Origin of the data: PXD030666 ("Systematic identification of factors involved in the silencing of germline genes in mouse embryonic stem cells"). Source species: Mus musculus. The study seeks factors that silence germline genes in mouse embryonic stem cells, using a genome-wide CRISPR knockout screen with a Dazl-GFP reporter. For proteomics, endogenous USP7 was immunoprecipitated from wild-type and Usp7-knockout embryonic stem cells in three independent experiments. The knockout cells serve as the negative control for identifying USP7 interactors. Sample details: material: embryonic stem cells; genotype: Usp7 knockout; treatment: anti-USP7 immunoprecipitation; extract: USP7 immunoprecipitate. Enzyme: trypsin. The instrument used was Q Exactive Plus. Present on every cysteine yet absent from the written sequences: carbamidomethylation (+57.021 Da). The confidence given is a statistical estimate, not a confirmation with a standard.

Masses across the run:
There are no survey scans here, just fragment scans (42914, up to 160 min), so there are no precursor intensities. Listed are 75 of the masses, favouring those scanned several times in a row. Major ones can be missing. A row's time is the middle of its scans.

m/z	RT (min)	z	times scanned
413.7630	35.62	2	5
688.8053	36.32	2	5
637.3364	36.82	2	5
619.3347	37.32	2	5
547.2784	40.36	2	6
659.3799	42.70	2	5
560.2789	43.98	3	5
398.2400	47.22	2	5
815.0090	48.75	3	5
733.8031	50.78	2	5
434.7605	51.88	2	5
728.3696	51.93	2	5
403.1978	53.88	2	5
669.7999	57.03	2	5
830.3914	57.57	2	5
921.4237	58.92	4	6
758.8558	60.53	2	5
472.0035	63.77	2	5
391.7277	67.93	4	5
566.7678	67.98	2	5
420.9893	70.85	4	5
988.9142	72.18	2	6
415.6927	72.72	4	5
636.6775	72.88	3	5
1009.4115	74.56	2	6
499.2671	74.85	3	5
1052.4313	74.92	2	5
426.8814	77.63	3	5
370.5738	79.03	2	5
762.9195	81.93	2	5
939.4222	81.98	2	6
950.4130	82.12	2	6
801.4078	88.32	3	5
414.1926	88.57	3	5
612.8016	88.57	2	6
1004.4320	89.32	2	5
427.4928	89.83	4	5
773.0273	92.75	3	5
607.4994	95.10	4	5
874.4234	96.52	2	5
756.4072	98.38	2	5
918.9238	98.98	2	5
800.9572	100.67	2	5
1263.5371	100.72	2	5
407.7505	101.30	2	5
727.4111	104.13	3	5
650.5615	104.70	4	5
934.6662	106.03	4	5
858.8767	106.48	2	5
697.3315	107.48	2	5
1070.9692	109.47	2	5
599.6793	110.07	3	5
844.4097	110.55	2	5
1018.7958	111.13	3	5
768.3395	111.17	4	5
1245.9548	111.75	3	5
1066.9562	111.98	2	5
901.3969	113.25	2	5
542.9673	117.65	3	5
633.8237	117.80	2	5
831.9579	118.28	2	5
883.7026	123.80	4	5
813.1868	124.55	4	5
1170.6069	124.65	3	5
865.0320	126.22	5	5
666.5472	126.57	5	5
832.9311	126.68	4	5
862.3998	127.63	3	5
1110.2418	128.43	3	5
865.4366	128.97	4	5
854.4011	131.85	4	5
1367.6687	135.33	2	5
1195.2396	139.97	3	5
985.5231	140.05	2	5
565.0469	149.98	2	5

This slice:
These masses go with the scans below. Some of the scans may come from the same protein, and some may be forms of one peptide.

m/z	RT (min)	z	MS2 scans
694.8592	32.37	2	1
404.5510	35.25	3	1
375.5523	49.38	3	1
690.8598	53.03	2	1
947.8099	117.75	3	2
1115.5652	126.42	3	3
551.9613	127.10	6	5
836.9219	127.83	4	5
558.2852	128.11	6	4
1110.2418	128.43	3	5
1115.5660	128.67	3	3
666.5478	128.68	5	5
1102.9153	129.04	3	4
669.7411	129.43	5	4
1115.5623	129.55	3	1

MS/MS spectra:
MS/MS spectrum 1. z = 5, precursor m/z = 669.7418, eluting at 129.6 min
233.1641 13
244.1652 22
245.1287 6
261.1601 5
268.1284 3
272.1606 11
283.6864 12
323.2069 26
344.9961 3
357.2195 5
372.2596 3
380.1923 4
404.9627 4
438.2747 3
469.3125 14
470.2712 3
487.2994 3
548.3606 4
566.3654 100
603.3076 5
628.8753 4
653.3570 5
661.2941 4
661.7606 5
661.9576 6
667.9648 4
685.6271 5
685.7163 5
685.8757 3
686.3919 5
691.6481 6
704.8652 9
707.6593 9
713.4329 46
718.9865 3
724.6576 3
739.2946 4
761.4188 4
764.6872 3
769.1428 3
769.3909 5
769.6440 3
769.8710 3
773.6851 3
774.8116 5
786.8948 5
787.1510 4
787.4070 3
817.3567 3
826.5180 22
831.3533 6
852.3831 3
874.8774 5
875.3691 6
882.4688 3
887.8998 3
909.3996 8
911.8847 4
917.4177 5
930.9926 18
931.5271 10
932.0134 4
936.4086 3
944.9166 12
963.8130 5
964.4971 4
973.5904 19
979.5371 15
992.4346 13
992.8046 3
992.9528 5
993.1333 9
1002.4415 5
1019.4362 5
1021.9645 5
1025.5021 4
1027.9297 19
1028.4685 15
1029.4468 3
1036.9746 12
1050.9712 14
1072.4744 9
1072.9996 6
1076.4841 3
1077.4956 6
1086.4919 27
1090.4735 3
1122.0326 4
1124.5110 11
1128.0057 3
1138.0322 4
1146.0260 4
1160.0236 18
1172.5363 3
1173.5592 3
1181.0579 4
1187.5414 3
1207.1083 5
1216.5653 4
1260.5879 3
Plausible peptides:
* TVAPSTCSKPTCPPPELLGGPSVFIFPPKPK with a potassium ion in place of a proton (+37.956 Da); the site is not settled (prob. 90%)
Peak annotations: {"244.1652": "y(2)", "372.2596": "y(3)", "469.3125": "y(4)", "566.3654": "y(5)", "283.6864": "y(5)^2+", "713.4329": "y(6)", "357.2195": "y(6)^2+", "826.5180": "y(7)", "973.5904": "y(8)", "487.2994": "y(8)^2+", "628.8753": "y(11)^2+", "882.4688": "y(16)^2+", "930.9926": "y(17)^2+", "979.5371": "y(18)^2+", "653.3570": "y(18)^3+", "685.7163": "y(19)^3+", "1207.1083": "y(22)^2+", "963.8130": "y(26)^3+", "272.1606": "b(3)", "874.8774": "b(16)^2+", "1128.0057": "b(22)-H2O^2+", "233.1641": "int(FI-CO)", "245.1287": "int(FP)", "261.1601": "int(FI)", "323.2069": "int(PPK)", "661.2941": "int(PSTCSK)"}

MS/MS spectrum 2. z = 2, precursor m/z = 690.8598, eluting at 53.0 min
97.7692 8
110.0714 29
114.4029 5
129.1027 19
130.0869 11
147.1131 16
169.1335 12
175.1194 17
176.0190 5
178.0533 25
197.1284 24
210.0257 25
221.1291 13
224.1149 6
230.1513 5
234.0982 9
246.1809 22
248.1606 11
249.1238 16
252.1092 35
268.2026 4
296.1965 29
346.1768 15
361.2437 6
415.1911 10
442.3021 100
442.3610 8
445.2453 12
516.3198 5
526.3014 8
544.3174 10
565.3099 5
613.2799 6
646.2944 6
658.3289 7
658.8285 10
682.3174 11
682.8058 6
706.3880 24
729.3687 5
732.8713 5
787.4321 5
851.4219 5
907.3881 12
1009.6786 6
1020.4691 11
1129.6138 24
Plausible peptides:
* GGHPQDESVILTK (prob. 90%)
Source protein: Gap junction beta-4 protein (Gjb4, Q02738)
Peak annotations: {"147.1131": "y(1)", "248.1606": "y(2)", "361.2437": "y(3)", "1129.6138": "y(10)", "565.3099": "y(10)^2+", "252.1092": "b(3)", "907.3881": "b(9)", "1020.4691": "b(10)", "129.1027": "y(1)-H2O", "130.0869": "y(1)-NH3", "230.1513": "y(2)-H2O", "234.0982": "b(3)-H2O", "224.1149": "a(3)", "110.0714": "H immonium"}

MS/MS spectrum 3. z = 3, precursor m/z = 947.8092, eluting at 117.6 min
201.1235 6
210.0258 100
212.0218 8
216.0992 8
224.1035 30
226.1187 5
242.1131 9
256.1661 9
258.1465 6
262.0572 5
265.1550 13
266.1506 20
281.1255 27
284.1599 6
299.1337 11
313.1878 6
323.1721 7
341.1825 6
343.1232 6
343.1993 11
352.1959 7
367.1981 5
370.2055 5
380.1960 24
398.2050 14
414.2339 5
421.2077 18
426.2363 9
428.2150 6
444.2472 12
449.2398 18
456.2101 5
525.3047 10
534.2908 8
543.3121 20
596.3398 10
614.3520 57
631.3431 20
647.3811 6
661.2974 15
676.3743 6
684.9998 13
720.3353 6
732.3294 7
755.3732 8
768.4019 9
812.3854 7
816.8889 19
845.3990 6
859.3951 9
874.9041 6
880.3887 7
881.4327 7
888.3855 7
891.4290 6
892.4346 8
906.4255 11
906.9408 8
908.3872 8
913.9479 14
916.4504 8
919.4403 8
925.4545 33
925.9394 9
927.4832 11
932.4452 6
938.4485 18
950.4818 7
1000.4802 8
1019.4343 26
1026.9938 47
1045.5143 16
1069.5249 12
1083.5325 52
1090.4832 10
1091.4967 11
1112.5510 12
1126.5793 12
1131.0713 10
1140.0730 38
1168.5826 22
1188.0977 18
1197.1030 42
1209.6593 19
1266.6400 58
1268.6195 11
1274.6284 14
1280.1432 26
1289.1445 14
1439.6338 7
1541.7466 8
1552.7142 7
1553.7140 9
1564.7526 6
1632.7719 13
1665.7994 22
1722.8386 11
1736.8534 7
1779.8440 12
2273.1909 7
Plausible peptides:
* VDKTVAPSTCSKPTCPPPELLGGPSVF (prob. 99%)
Peak annotations: {"265.1550": "y(2)", "449.2398": "y(4)", "676.3743": "y(7)", "1209.6593": "y(12)", "343.1993": "b(3)", "444.2472": "b(4)", "543.3121": "b(5)", "614.3520": "b(6)", "1274.6284": "b(12)", "1632.7719": "b(15)", "816.8889": "b(15)^2+", "913.9479": "b(17)^2+", "1026.9938": "b(19)^2+", "1083.5325": "b(20)^2+", "1140.0730": "b(21)^2+", "1168.5826": "b(22)^2+", "1197.1030": "b(23)^2+", "1289.1445": "b(25)^2+", "426.2363": "b(4)-H2O", "525.3047": "b(5)-H2O", "596.3398": "b(6)-H2O", "1131.0713": "b(21)-H2O^2+", "1188.0977": "b(23)-H2O^2+", "1280.1432": "b(25)-H2O^2+", "224.1035": "int(GPS-H2O)", "242.1131": "int(GPS)", "266.1506": "int(PSV-H2O)", "284.1599": "int(PSV)", "299.1337": "int(GGPS)", "313.1878": "int(SKP)", "341.1825": "int(GPSV)", "414.2339": "int(SKPT)", "421.2077": "int(PPPE)", "534.2908": "int(PPPEL)", "647.3811": "int(PPPELL)", "661.2974": "int(PSTCSK)"}

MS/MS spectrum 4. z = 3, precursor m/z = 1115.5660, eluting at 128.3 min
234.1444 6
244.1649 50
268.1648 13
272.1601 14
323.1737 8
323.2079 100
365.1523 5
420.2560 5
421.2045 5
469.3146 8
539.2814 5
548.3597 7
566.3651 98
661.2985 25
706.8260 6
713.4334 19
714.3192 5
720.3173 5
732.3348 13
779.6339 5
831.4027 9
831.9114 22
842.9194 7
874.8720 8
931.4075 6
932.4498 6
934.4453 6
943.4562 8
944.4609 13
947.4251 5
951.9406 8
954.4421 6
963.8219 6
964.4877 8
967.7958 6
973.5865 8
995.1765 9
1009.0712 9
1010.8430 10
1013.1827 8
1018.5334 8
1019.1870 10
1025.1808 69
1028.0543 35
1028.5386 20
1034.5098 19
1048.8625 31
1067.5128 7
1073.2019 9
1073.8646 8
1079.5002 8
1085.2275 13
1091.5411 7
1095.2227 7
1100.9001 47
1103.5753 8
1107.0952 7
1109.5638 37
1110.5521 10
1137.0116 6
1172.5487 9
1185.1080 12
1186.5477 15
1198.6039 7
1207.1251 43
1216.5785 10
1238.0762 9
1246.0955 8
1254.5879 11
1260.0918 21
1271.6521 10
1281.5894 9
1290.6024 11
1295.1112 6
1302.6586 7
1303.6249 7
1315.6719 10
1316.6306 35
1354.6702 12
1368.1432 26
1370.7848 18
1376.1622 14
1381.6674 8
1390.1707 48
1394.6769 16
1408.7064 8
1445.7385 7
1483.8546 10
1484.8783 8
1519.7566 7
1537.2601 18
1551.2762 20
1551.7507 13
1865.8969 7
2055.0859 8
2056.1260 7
Plausible peptides:
* TVAPSTCSKPTCPPPELLGGPSVFIFPPKPK + a potassium ion in place of a proton (+37.956 Da) (site open) (prob. 40%)
Peak annotations: {"244.1649": "y(2)", "469.3146": "y(4)", "566.3651": "y(5)", "713.4334": "y(6)", "973.5865": "y(8)", "1370.7848": "y(13)", "1483.8546": "y(14)", "2055.0859": "y(19)", "1028.0543": "y(19)^2+", "1207.1251": "y(22)^2+", "1394.6769": "y(25)^2+", "1537.2601": "y(28)^2+", "1025.1808": "y(28)^3+", "1048.8625": "y(29)^3+", "272.1601": "b(3)", "932.4498": "b(9)", "1290.6024": "b(12)", "874.8720": "b(16)^2+", "931.4075": "b(17)^2+", "1137.0116": "b(22)^2+", "1186.5477": "b(23)^2+", "1260.0918": "b(24)^2+", "1316.6306": "b(25)^2+", "1390.1707": "b(26)^2+", "1551.2762": "b(29)^2+", "1198.6039": "y(22)-NH3^2+", "539.2814": "b(6)-H2O", "1381.6674": "b(26)-NH3^2+", "1109.5638": "precursor-H2O^3+", "268.1648": "int(VAP)", "323.2079": "int(PPK)", "661.2985": "int(PSTCSK)"}

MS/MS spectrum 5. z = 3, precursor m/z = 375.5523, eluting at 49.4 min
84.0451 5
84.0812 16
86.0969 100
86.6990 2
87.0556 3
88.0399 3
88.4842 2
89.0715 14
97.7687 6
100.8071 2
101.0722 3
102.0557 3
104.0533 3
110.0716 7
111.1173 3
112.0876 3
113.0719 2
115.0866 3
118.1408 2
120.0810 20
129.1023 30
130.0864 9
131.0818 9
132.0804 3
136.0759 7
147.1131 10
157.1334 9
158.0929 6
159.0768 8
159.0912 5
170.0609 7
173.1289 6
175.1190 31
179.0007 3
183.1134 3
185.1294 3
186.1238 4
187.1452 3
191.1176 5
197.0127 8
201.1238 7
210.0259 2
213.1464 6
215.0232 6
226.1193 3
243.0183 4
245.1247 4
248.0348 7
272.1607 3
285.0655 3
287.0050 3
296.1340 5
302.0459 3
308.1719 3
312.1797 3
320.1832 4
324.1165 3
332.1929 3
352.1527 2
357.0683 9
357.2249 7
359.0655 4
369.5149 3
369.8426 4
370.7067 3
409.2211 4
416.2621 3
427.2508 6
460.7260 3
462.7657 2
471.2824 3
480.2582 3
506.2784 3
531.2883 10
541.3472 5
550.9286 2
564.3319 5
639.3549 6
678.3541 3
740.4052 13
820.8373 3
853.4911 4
Plausible peptides:
* ISALTGHLANK (prob. 99%)
Source protein: Ankycorbin (Rai14, Q9EP71)
Peak annotations: {"147.1131": "y(1)", "131.0818": "y(2)^2+", "332.1929": "y(3)", "639.3549": "y(6)", "320.1832": "y(6)^2+", "740.4052": "y(7)", "370.7067": "y(7)^2+", "853.4911": "y(8)", "427.2508": "y(8)^2+", "462.7657": "y(9)^2+", "506.2784": "y(10)^2+", "201.1238": "b(2)", "272.1607": "b(3)", "129.1023": "y(1)-H2O", "130.0864": "y(1)-NH3", "183.1134": "b(2)-H2O", "173.1289": "a(2)", "296.1340": "int(TGH)", "308.1719": "int(GHL)", "409.2211": "int(LTGH)", "84.0812": "K-NH3 immonium", "86.0969": "L/I immonium", "87.0556": "N immonium", "110.0716": "H immonium"}

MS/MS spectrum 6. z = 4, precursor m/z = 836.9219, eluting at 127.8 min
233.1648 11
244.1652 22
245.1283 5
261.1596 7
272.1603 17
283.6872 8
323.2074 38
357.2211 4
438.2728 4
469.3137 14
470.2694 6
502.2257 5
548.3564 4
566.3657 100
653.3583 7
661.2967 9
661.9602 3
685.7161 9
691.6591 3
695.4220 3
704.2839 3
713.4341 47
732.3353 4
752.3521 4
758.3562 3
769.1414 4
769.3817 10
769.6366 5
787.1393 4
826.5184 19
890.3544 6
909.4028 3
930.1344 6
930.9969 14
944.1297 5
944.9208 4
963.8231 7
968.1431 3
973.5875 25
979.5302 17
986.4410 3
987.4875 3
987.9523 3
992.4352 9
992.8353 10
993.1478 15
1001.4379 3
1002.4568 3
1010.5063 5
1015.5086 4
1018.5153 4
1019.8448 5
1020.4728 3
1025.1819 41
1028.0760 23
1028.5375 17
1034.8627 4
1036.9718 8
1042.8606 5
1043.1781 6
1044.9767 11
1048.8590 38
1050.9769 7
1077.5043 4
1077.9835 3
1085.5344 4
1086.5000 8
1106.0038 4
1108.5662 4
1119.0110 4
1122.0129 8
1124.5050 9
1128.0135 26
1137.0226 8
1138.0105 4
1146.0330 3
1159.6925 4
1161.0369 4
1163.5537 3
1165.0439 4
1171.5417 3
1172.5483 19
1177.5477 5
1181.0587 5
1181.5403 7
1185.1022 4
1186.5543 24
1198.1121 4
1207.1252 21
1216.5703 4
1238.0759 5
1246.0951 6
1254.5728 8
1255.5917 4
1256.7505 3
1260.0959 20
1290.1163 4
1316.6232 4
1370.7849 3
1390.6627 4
The same neutral mass as scan 1, in a different charge state, but 2 min earlier. A modification may sit on another residue here, which would move the fragments between the two sites. Shared peaks include that scan's y(7), y(8), y(17)^2+, y(18)^2+, y(18)^3+, y(19)^3+, y(22)^2+ and y(26)^3+.
Plausible peptides:
* TVAPSTCSKPTCPPPELLGGPSVFIFPPKPK, carrying a calcium ion in place of two protons (+37.947 Da) at an undetermined site (prob. 90%)
Peak annotations: {"244.1652": "y(2)", "469.3137": "y(4)", "566.3657": "y(5)", "283.6872": "y(5)^2+", "713.4341": "y(6)", "357.2211": "y(6)^2+", "826.5184": "y(7)", "973.5875": "y(8)", "1159.6925": "y(10)", "1256.7505": "y(11)", "1370.7849": "y(13)", "930.9969": "y(17)^2+", "979.5302": "y(18)^2+", "653.3583": "y(18)^3+", "685.7161": "y(19)^3+", "1207.1252": "y(22)^2+", "930.1344": "y(25)^3+", "963.8231": "y(26)^3+", "992.8353": "y(27)^3+", "1025.1819": "y(28)^3+", "769.1414": "y(28)^4+", "1048.8590": "y(29)^3+", "272.1603": "b(3)", "987.9523": "b(18)^2+", "1044.9767": "b(20)^2+", "1137.0226": "b(22)^2+", "1186.5543": "b(23)^2+", "1260.0959": "b(24)^2+", "1316.6232": "b(25)^2+", "1198.1121": "y(22)-H2O^2+", "1128.0135": "b(22)-H2O^2+", "1177.5477": "b(23)-H2O^2+", "233.1648": "int(FI-CO)", "245.1283": "int(FP)", "261.1596": "int(FI)", "323.2074": "int(PPK)", "661.2967": "int(PSTCSK)"}

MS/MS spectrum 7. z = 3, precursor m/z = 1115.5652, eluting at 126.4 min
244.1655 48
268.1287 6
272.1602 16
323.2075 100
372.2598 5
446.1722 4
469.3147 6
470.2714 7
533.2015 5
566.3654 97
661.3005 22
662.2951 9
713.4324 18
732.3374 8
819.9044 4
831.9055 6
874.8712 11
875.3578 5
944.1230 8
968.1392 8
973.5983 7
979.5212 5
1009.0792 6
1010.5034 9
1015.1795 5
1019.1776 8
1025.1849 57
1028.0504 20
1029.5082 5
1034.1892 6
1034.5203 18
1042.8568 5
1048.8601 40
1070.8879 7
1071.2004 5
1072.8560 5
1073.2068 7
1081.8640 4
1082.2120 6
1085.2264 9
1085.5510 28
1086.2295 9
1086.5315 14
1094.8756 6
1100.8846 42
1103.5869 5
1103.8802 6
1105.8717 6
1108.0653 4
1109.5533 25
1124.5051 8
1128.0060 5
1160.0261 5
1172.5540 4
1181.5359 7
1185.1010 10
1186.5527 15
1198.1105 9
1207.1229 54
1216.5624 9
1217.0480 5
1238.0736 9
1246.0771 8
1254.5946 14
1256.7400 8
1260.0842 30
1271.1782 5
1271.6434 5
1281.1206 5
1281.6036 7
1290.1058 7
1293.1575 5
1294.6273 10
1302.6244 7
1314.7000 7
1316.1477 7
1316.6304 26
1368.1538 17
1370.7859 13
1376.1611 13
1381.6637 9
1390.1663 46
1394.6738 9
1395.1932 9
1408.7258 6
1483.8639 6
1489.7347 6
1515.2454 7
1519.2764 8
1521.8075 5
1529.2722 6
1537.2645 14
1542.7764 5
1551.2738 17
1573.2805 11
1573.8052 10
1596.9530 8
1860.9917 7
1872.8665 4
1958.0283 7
Same neutral mass as scan 1, in a different charge state, but 3 min earlier. Shared peaks include scan 1's y(2), y(3), y(4), y(5), y(6), y(8), y(18)^2+ and y(22)^2+.
Plausible peptides:
* TVAPSTCSKPTCPPPELLGGPSVFIFPPKPK + a potassium ion in place of a proton (+37.956 Da) (site open) (prob. 90%)
Peak annotations: {"244.1655": "y(2)", "372.2598": "y(3)", "469.3147": "y(4)", "566.3654": "y(5)", "713.4324": "y(6)", "973.5983": "y(8)", "1256.7400": "y(11)", "1370.7859": "y(13)", "1483.8639": "y(14)", "1596.9530": "y(15)", "1860.9917": "y(17)", "1958.0283": "y(18)", "979.5212": "y(18)^2+", "1028.0504": "y(19)^2+", "1108.0653": "y(20)^2+", "1207.1229": "y(22)^2+", "1271.1782": "y(23)^2+", "1314.7000": "y(24)^2+", "1537.2645": "y(28)^2+", "1025.1849": "y(28)^3+", "1048.8601": "y(29)^3+", "272.1602": "b(3)", "1029.5082": "b(10)", "874.8712": "b(16)^2+", "1186.5527": "b(23)^2+", "1260.0842": "b(24)^2+", "1316.6304": "b(25)^2+", "1390.1663": "b(26)^2+", "1551.2738": "b(29)^2+", "1198.1105": "y(22)-H2O^2+", "1128.0060": "b(22)-H2O^2+", "1381.6637": "b(26)-NH3^2+", "1109.5533": "precursor-H2O^3+", "323.2075": "int(PPK)", "446.1722": "int(PSTC)", "533.2015": "int(PSTCS)", "661.3005": "int(PSTCSK)"}

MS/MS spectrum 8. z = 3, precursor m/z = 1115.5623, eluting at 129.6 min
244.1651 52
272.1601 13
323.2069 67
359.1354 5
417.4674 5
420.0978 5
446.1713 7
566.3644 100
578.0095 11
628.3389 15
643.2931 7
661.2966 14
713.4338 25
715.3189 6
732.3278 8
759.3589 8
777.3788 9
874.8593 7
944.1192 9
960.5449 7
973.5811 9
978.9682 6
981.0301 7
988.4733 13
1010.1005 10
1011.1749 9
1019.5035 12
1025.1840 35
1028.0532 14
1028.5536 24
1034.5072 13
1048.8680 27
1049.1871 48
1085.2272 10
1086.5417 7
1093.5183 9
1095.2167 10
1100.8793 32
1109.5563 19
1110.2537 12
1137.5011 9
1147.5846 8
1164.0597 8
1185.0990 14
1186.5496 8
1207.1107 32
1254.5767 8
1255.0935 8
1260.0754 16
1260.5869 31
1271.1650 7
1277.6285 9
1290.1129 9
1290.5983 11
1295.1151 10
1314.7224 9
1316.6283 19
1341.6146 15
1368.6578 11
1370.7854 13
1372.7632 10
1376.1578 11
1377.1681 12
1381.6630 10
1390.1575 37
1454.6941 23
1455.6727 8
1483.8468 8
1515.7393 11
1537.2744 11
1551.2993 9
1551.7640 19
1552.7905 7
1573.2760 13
Plausible peptides:
* TVAPSTCSKPTCPPPELLGGPSVFIFPPKPK with a calcium ion in place of two protons (+37.947 Da); the site is not settled (prob. 40%)
Peak annotations: {"244.1651": "y(2)", "566.3644": "y(5)", "713.4338": "y(6)", "973.5811": "y(8)", "1370.7854": "y(13)", "1483.8468": "y(14)", "1028.0532": "y(19)^2+", "1207.1107": "y(22)^2+", "1271.1650": "y(23)^2+", "1537.2744": "y(28)^2+", "1025.1840": "y(28)^3+", "272.1601": "b(3)", "1290.5983": "b(12)", "874.8593": "b(16)^2+", "1186.5496": "b(23)^2+", "1260.0754": "b(24)^2+", "1316.6283": "b(25)^2+", "1390.1575": "b(26)^2+", "1381.6630": "b(26)-NH3^2+", "1109.5563": "precursor-H2O^3+", "323.2069": "int(PPK)", "359.1354": "int(PTC)", "446.1713": "int(PSTC)", "661.2966": "int(PSTCSK)", "1028.5536": "y(19)^2+ M+1", "1260.5869": "b(24)^2+ M+1"}

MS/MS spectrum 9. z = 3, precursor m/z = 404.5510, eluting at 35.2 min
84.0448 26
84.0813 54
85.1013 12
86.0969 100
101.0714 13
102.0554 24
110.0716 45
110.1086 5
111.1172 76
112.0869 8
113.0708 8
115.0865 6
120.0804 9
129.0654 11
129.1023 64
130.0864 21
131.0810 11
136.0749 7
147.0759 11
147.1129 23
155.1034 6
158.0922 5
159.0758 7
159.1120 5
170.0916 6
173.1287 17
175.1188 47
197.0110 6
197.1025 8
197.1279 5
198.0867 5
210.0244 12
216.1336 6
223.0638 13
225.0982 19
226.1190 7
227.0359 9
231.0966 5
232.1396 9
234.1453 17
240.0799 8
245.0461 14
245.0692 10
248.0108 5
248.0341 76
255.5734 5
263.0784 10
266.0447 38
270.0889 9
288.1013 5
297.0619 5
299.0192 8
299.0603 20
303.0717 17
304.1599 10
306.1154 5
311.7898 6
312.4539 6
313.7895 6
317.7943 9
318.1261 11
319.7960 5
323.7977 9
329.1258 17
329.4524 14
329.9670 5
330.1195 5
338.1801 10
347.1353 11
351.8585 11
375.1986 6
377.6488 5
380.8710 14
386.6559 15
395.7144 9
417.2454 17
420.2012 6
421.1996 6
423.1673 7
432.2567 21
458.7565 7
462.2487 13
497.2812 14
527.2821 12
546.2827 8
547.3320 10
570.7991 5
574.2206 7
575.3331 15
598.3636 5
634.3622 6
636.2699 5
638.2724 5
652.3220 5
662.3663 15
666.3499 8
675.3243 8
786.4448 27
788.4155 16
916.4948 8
Plausible peptides:
* ASHKIEELER (prob. 99%)
Source protein: Kinesin-like protein KIF14 (Kif14, L0N7N1)
Peak annotations: {"175.1188": "y(1)", "304.1599": "y(2)", "417.2454": "y(3)", "546.2827": "y(4)", "675.3243": "y(5)", "788.4155": "y(6)", "916.4948": "y(7)", "458.7565": "y(7)^2+", "527.2821": "y(8)^2+", "351.8585": "y(8)^3+", "570.7991": "y(9)^2+", "380.8710": "y(9)^3+", "159.0758": "b(2)", "666.3499": "b(6)", "158.0922": "y(1)-NH3", "131.0810": "a(2)", "84.0448": "E-H2O immonium", "84.0813": "K-NH3 immonium", "86.0969": "L/I immonium", "102.0554": "E immonium", "110.0716": "H immonium", "112.0869": "R-NH3 immonium"}

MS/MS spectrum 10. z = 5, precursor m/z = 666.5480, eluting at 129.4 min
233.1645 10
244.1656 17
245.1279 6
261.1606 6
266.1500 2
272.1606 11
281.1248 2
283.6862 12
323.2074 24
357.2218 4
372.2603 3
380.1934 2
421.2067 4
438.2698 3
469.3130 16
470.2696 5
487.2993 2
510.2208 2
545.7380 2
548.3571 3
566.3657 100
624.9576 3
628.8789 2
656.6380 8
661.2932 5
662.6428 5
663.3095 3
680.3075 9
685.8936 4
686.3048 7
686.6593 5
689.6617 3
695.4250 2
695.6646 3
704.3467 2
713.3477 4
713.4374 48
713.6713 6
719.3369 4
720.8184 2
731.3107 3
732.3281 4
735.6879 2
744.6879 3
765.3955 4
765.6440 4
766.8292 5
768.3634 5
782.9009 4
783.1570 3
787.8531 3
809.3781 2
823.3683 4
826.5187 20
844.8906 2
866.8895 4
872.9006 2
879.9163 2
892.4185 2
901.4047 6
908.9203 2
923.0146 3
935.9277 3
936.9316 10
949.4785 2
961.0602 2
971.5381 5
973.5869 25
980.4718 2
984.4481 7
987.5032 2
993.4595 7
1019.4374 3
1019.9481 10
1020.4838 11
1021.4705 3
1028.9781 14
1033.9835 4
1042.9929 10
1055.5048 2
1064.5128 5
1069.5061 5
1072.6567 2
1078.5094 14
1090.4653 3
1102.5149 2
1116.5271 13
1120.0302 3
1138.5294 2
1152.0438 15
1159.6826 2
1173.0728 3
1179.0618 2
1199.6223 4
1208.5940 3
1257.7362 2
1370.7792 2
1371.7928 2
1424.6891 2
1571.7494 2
Compared with scan 6, the neutral mass is about 15.95 Da lighter. Shared peaks include that scan's y(5), y(5)^2+, y(6), y(6)^2+, y(7), y(8), y(10) and y(13). Shifted by that mass, divided by the ion's charge: scan 6's y(17)^2+ to 923.0146, y(18)^2+ to 971.5381, y(27)^3+ to 987.5032.
Plausible peptides:
* TVAPSTCSKPTCPPPELLGGPSVFIFPPKPK with a sodium ion in place of a proton (+21.982 Da); the site is not settled (prob. 90%)
Peak annotations: {"244.1656": "y(2)", "372.2603": "y(3)", "469.3130": "y(4)", "566.3657": "y(5)", "283.6862": "y(5)^2+", "713.4374": "y(6)", "357.2218": "y(6)^2+", "826.5187": "y(7)", "973.5869": "y(8)", "487.2993": "y(8)^2+", "1072.6567": "y(9)", "1159.6826": "y(10)", "628.8789": "y(11)^2+", "1370.7792": "y(13)", "685.8936": "y(13)^2+", "923.0146": "y(17)^2+", "971.5381": "y(18)^2+", "987.5032": "y(27)^3+", "272.1606": "b(3)", "866.8895": "b(16)^2+", "1120.0302": "b(22)-H2O^2+", "233.1645": "int(FI-CO)", "245.1279": "int(FP)", "261.1606": "int(FI)", "323.2074": "int(PPK)", "661.2932": "int(PSTCSK)", "1371.7928": "y(13) M+1"}

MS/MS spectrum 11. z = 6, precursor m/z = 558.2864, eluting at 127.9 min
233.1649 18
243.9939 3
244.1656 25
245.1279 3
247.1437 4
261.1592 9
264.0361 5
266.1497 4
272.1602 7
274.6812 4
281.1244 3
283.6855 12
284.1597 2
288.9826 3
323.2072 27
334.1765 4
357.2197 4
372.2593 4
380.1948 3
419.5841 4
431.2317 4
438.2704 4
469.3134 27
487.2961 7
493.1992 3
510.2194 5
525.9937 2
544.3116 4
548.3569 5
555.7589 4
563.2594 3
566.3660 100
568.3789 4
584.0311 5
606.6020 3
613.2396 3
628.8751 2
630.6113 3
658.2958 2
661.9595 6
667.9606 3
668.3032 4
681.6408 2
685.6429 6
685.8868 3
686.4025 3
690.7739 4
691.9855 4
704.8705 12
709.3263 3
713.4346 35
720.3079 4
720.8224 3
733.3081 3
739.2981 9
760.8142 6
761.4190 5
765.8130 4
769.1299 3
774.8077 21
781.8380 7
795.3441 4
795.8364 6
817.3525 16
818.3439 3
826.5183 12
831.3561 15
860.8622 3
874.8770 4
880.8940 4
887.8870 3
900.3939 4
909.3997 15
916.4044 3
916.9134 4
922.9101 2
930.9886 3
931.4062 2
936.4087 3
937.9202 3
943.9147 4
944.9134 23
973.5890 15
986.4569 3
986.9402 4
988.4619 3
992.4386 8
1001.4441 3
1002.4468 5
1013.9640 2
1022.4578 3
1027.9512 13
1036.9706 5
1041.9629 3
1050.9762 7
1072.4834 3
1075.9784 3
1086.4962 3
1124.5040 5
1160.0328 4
Plausible peptides:
* TVAPSTCSKPTCPPPELLGGPSVFIFPPKPK, carrying a potassium ion in place of a proton (+37.956 Da) at an undetermined site (prob. 40%)
Peak annotations: {"244.1656": "y(2)", "372.2593": "y(3)", "469.3134": "y(4)", "566.3660": "y(5)", "283.6855": "y(5)^2+", "713.4346": "y(6)", "357.2197": "y(6)^2+", "826.5183": "y(7)", "973.5890": "y(8)", "487.2961": "y(8)^2+", "628.8751": "y(11)^2+", "419.5841": "y(11)^3+", "685.8868": "y(13)^2+", "272.1602": "b(3)", "874.8770": "b(16)^2+", "931.4062": "b(17)^2+", "922.9101": "b(17)-NH3^2+", "266.1497": "int(PSV-H2O)", "284.1597": "int(PSV)", "323.2072": "int(PPK)", "334.1765": "int(SVF)", "431.2317": "int(PSVF)", "544.3116": "int(PSVFI)"}

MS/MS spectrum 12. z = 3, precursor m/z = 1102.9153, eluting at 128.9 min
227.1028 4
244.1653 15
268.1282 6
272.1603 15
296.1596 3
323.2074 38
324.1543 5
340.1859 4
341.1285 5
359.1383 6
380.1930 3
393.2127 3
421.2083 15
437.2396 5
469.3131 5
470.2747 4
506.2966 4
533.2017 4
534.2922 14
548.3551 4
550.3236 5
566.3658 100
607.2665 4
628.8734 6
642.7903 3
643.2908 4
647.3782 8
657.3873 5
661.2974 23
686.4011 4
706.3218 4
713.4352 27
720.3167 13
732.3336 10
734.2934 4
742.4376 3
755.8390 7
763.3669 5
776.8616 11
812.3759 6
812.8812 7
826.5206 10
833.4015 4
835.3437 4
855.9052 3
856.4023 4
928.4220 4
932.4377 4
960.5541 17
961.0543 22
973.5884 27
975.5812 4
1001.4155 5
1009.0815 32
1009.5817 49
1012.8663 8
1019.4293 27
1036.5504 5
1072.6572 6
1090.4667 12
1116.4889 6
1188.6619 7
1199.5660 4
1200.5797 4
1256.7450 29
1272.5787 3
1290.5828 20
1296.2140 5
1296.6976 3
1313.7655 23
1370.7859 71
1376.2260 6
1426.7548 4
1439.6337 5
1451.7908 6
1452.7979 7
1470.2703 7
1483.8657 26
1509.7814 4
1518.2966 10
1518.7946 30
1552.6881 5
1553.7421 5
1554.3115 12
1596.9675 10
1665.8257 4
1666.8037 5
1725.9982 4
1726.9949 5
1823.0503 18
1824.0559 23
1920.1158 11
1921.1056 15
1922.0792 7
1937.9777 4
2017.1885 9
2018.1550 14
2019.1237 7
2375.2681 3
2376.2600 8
Compared with scan 10, this peptide measures about 21.98 Da lighter. Shared peaks include that scan's y(4), y(5), y(6), y(7), y(8), y(9), y(11)^2+ and y(13). Moved by the same mass, divided by the ion's charge: that scan's b(16)^2+ to 855.9052, y(18)^2+ to 960.5541.
Plausible peptides:
* TVAPSTCSKPTCPPPELLGGPSVFIFPPKPK (prob. 99%)
Peak annotations: {"244.1653": "y(2)", "469.3131": "y(4)", "566.3658": "y(5)", "713.4352": "y(6)", "826.5206": "y(7)", "973.5884": "y(8)", "1072.6572": "y(9)", "1256.7450": "y(11)", "628.8734": "y(11)^2+", "1313.7655": "y(12)", "657.3873": "y(12)^2+", "1370.7859": "y(13)", "1483.8657": "y(14)", "742.4376": "y(14)^2+", "1596.9675": "y(15)", "1725.9982": "y(16)", "1823.0503": "y(17)", "1920.1158": "y(18)", "960.5541": "y(18)^2+", "1009.0815": "y(19)^2+", "2375.2681": "y(22)", "1518.2966": "y(28)^2+", "272.1603": "b(3)", "1290.5828": "b(12)", "855.9052": "b(16)^2+", "1509.7814": "y(28)-NH3^2+", "1272.5787": "b(12)-H2O", "227.1028": "int(PE)", "323.2074": "int(PPK)", "324.1543": "int(PPE)", "340.1859": "int(PEL)", "341.1285": "int(PTC-H2O)", "359.1383": "int(PTC)", "421.2083": "int(PPPE)", "437.2396": "int(PPEL)", "470.2747": "int(FPPK)", "533.2017": "int(PSTCS)", "534.2922": "int(PPPEL)", "550.3236": "int(PPELL)", "647.3782": "int(PPPELL)", "661.2974": "int(PSTCSK)", "856.4023": "b(16)^2+ M+1", "961.0543": "y(18)^2+ M+1", "1009.5817": "y(19)^2+ M+1", "1518.7946": "y(28)^2+ M+1", "1726.9949": "y(16) M+1", "1824.0559": "y(17) M+1", "1921.1056": "y(18) M+1", "2376.2600": "y(22) M+1"}

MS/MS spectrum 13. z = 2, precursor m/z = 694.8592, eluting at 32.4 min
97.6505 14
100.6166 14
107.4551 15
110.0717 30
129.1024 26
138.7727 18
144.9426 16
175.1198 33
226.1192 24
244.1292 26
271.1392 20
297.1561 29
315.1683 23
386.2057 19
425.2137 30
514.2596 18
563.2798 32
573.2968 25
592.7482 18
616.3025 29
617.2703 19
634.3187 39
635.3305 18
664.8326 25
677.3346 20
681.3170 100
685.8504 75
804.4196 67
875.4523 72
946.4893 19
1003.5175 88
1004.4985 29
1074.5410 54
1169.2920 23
Plausible peptides:
* AATAAGAAGLAGGHHR (prob. 99%)
Source protein: General transcription factor IIE subunit 1 (Gtf2e1, Q9D0D5)
Peak annotations: {"175.1198": "y(1)", "563.2798": "y(5)", "634.3187": "y(6)", "804.4196": "y(8)", "875.4523": "y(9)", "946.4893": "y(10)", "1003.5175": "y(11)", "1074.5410": "y(12)", "573.2968": "y(13)^2+", "244.1292": "b(3)", "315.1683": "b(4)", "386.2057": "b(5)", "514.2596": "b(7)", "226.1192": "b(3)-H2O", "297.1561": "b(4)-H2O", "425.2137": "b(6)-H2O", "685.8504": "precursor-H2O^2+", "271.1392": "int(AAGA)", "110.0717": "H immonium"}

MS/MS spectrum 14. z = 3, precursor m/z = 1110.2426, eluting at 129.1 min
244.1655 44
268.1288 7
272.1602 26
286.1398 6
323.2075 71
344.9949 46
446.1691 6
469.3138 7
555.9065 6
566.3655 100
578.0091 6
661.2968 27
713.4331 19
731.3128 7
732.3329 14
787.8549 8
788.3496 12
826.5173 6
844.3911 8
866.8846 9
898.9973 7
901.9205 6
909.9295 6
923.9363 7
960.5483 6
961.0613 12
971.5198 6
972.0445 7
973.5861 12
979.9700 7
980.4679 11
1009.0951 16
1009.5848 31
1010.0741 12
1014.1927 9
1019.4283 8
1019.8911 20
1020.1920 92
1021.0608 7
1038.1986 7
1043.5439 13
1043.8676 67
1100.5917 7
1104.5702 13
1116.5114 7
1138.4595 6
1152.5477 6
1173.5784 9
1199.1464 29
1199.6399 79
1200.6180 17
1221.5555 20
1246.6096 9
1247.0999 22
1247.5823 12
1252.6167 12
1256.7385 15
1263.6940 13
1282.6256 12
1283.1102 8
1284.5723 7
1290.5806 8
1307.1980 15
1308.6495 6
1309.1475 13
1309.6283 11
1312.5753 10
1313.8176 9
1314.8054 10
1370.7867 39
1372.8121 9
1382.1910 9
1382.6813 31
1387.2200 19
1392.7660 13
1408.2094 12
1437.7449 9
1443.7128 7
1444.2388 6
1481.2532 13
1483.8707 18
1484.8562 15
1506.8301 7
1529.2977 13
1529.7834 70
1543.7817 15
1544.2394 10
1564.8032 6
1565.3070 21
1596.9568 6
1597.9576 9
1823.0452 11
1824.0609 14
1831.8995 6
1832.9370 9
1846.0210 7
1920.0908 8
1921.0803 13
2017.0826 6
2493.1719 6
The same neutral mass and time as scan 10, whose y(2), y(4), y(5), y(6), y(7), y(8), y(13) and y(18)^2+ are here too. So it is probably the same peptide, though this scan can't settle it alone.
Plausible peptides: none found

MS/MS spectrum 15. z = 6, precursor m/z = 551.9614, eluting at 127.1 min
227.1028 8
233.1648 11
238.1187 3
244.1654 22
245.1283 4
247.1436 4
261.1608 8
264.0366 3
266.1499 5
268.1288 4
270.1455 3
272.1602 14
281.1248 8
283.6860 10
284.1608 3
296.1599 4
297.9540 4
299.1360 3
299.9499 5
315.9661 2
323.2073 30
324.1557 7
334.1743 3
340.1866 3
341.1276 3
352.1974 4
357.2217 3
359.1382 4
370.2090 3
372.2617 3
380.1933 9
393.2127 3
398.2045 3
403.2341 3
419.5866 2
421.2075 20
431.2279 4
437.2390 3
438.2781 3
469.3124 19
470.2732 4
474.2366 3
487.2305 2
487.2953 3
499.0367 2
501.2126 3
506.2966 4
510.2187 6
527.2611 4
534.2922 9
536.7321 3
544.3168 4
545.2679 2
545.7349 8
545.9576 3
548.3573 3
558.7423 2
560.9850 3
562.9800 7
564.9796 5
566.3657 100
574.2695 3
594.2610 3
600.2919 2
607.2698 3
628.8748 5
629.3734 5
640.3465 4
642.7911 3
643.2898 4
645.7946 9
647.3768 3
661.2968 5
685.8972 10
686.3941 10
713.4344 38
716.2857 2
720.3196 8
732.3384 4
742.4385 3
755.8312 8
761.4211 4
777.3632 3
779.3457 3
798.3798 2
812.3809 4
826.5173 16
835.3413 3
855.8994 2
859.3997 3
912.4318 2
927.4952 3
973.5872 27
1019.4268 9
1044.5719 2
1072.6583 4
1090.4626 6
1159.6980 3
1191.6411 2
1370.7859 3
The same neutral mass as scan 12, in a different charge state, but 2 min earlier. The peaks in common include scan 12's y(5), y(6), y(7), y(8), y(9), y(11)^2+, y(13) and y(14)^2+.
Plausible peptides:
* TVAPSTCSKPTCPPPELLGGPSVFIFPPKPK (prob. 99%)
Peak annotations: {"244.1654": "y(2)", "372.2617": "y(3)", "469.3124": "y(4)", "566.3657": "y(5)", "283.6860": "y(5)^2+", "713.4344": "y(6)", "357.2217": "y(6)^2+", "826.5173": "y(7)", "973.5872": "y(8)", "487.2953": "y(8)^2+", "1072.6583": "y(9)", "1159.6980": "y(10)", "628.8748": "y(11)^2+", "419.5866": "y(11)^3+", "1370.7859": "y(13)", "685.8972": "y(13)^2+", "742.4385": "y(14)^2+", "272.1602": "b(3)", "645.7946": "b(12)^2+", "855.8994": "b(16)^2+", "912.4318": "b(17)^2+", "227.1028": "int(PE)", "233.1648": "int(FI-CO)", "245.1283": "int(FP)", "247.1436": "int(VF)", "261.1608": "int(FI)", "266.1499": "int(PSV-H2O)", "284.1608": "int(PSV)", "299.1360": "int(GGPS)", "323.2073": "int(PPK)", "324.1557": "int(PPE)", "334.1743": "int(SVF)", "340.1866": "int(PEL)", "341.1276": "int(PTC-H2O)", "359.1382": "int(PTC)", "421.2075": "int(PPPE)", "431.2279": "int(PSVF)", "437.2390": "int(PPEL)", "470.2732": "int(FPPK)", "487.2305": "int(KPTC)", "534.2922": "int(PPPEL)", "544.3168": "int(PSVFI)", "647.3768": "int(PPPELL)", "661.2968": "int(PSTCSK)", "629.3734": "y(11)^2+ M+1", "686.3941": "y(13)^2+ M+1"}

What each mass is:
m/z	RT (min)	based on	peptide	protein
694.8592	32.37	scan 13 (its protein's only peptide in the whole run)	AATAAGAAGLAGGHHR	Gtf2e1 (rests on one peptide)
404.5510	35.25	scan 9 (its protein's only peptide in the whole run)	ASHKIEELER	Kif14 (rests on one peptide)
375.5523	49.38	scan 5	ISALTGHLANK	Rai14
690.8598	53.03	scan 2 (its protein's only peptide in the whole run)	GGHPQDESVILTK	Gjb4 (rests on one peptide)
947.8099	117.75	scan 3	VDKTVAPSTCSKPTCPPPELLGGPSVF	-
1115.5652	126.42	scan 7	TVAPSTCSKPTCPPPELLGGPSVFIFPPKPK with a potassium ion in place of a proton (+37.956 Da) (unlocalised)	-
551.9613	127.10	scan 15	TVAPSTCSKPTCPPPELLGGPSVFIFPPKPK	-
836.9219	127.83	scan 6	TVAPSTCSKPTCPPPELLGGPSVFIFPPKPK plus a calcium ion in place of two protons (+37.947 Da), site not determined	-
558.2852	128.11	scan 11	TVAPSTCSKPTCPPPELLGGPSVFIFPPKPK with a potassium ion in place of a proton (+37.956 Da); the site is not settled (only a guess)	-
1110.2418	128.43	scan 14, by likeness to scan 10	TVAPSTCSKPTCPPPELLGGPSVFIFPPKPK, carrying a sodium ion in place of a proton (+21.982 Da) at an undetermined site	-
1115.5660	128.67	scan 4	TVAPSTCSKPTCPPPELLGGPSVFIFPPKPK with a potassium ion in place of a proton (+37.956 Da); the site is not settled (only a guess)	-
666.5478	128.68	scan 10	TVAPSTCSKPTCPPPELLGGPSVFIFPPKPK with a sodium ion in place of a proton (+21.982 Da) (unlocalised)	-
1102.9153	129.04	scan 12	TVAPSTCSKPTCPPPELLGGPSVFIFPPKPK	-
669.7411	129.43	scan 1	TVAPSTCSKPTCPPPELLGGPSVFIFPPKPK, carrying a potassium ion in place of a proton (+37.956 Da) at an undetermined site	-
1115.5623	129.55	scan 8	TVAPSTCSKPTCPPPELLGGPSVFIFPPKPK + a calcium ion in place of two protons (+37.947 Da) (site open) (only a guess)	-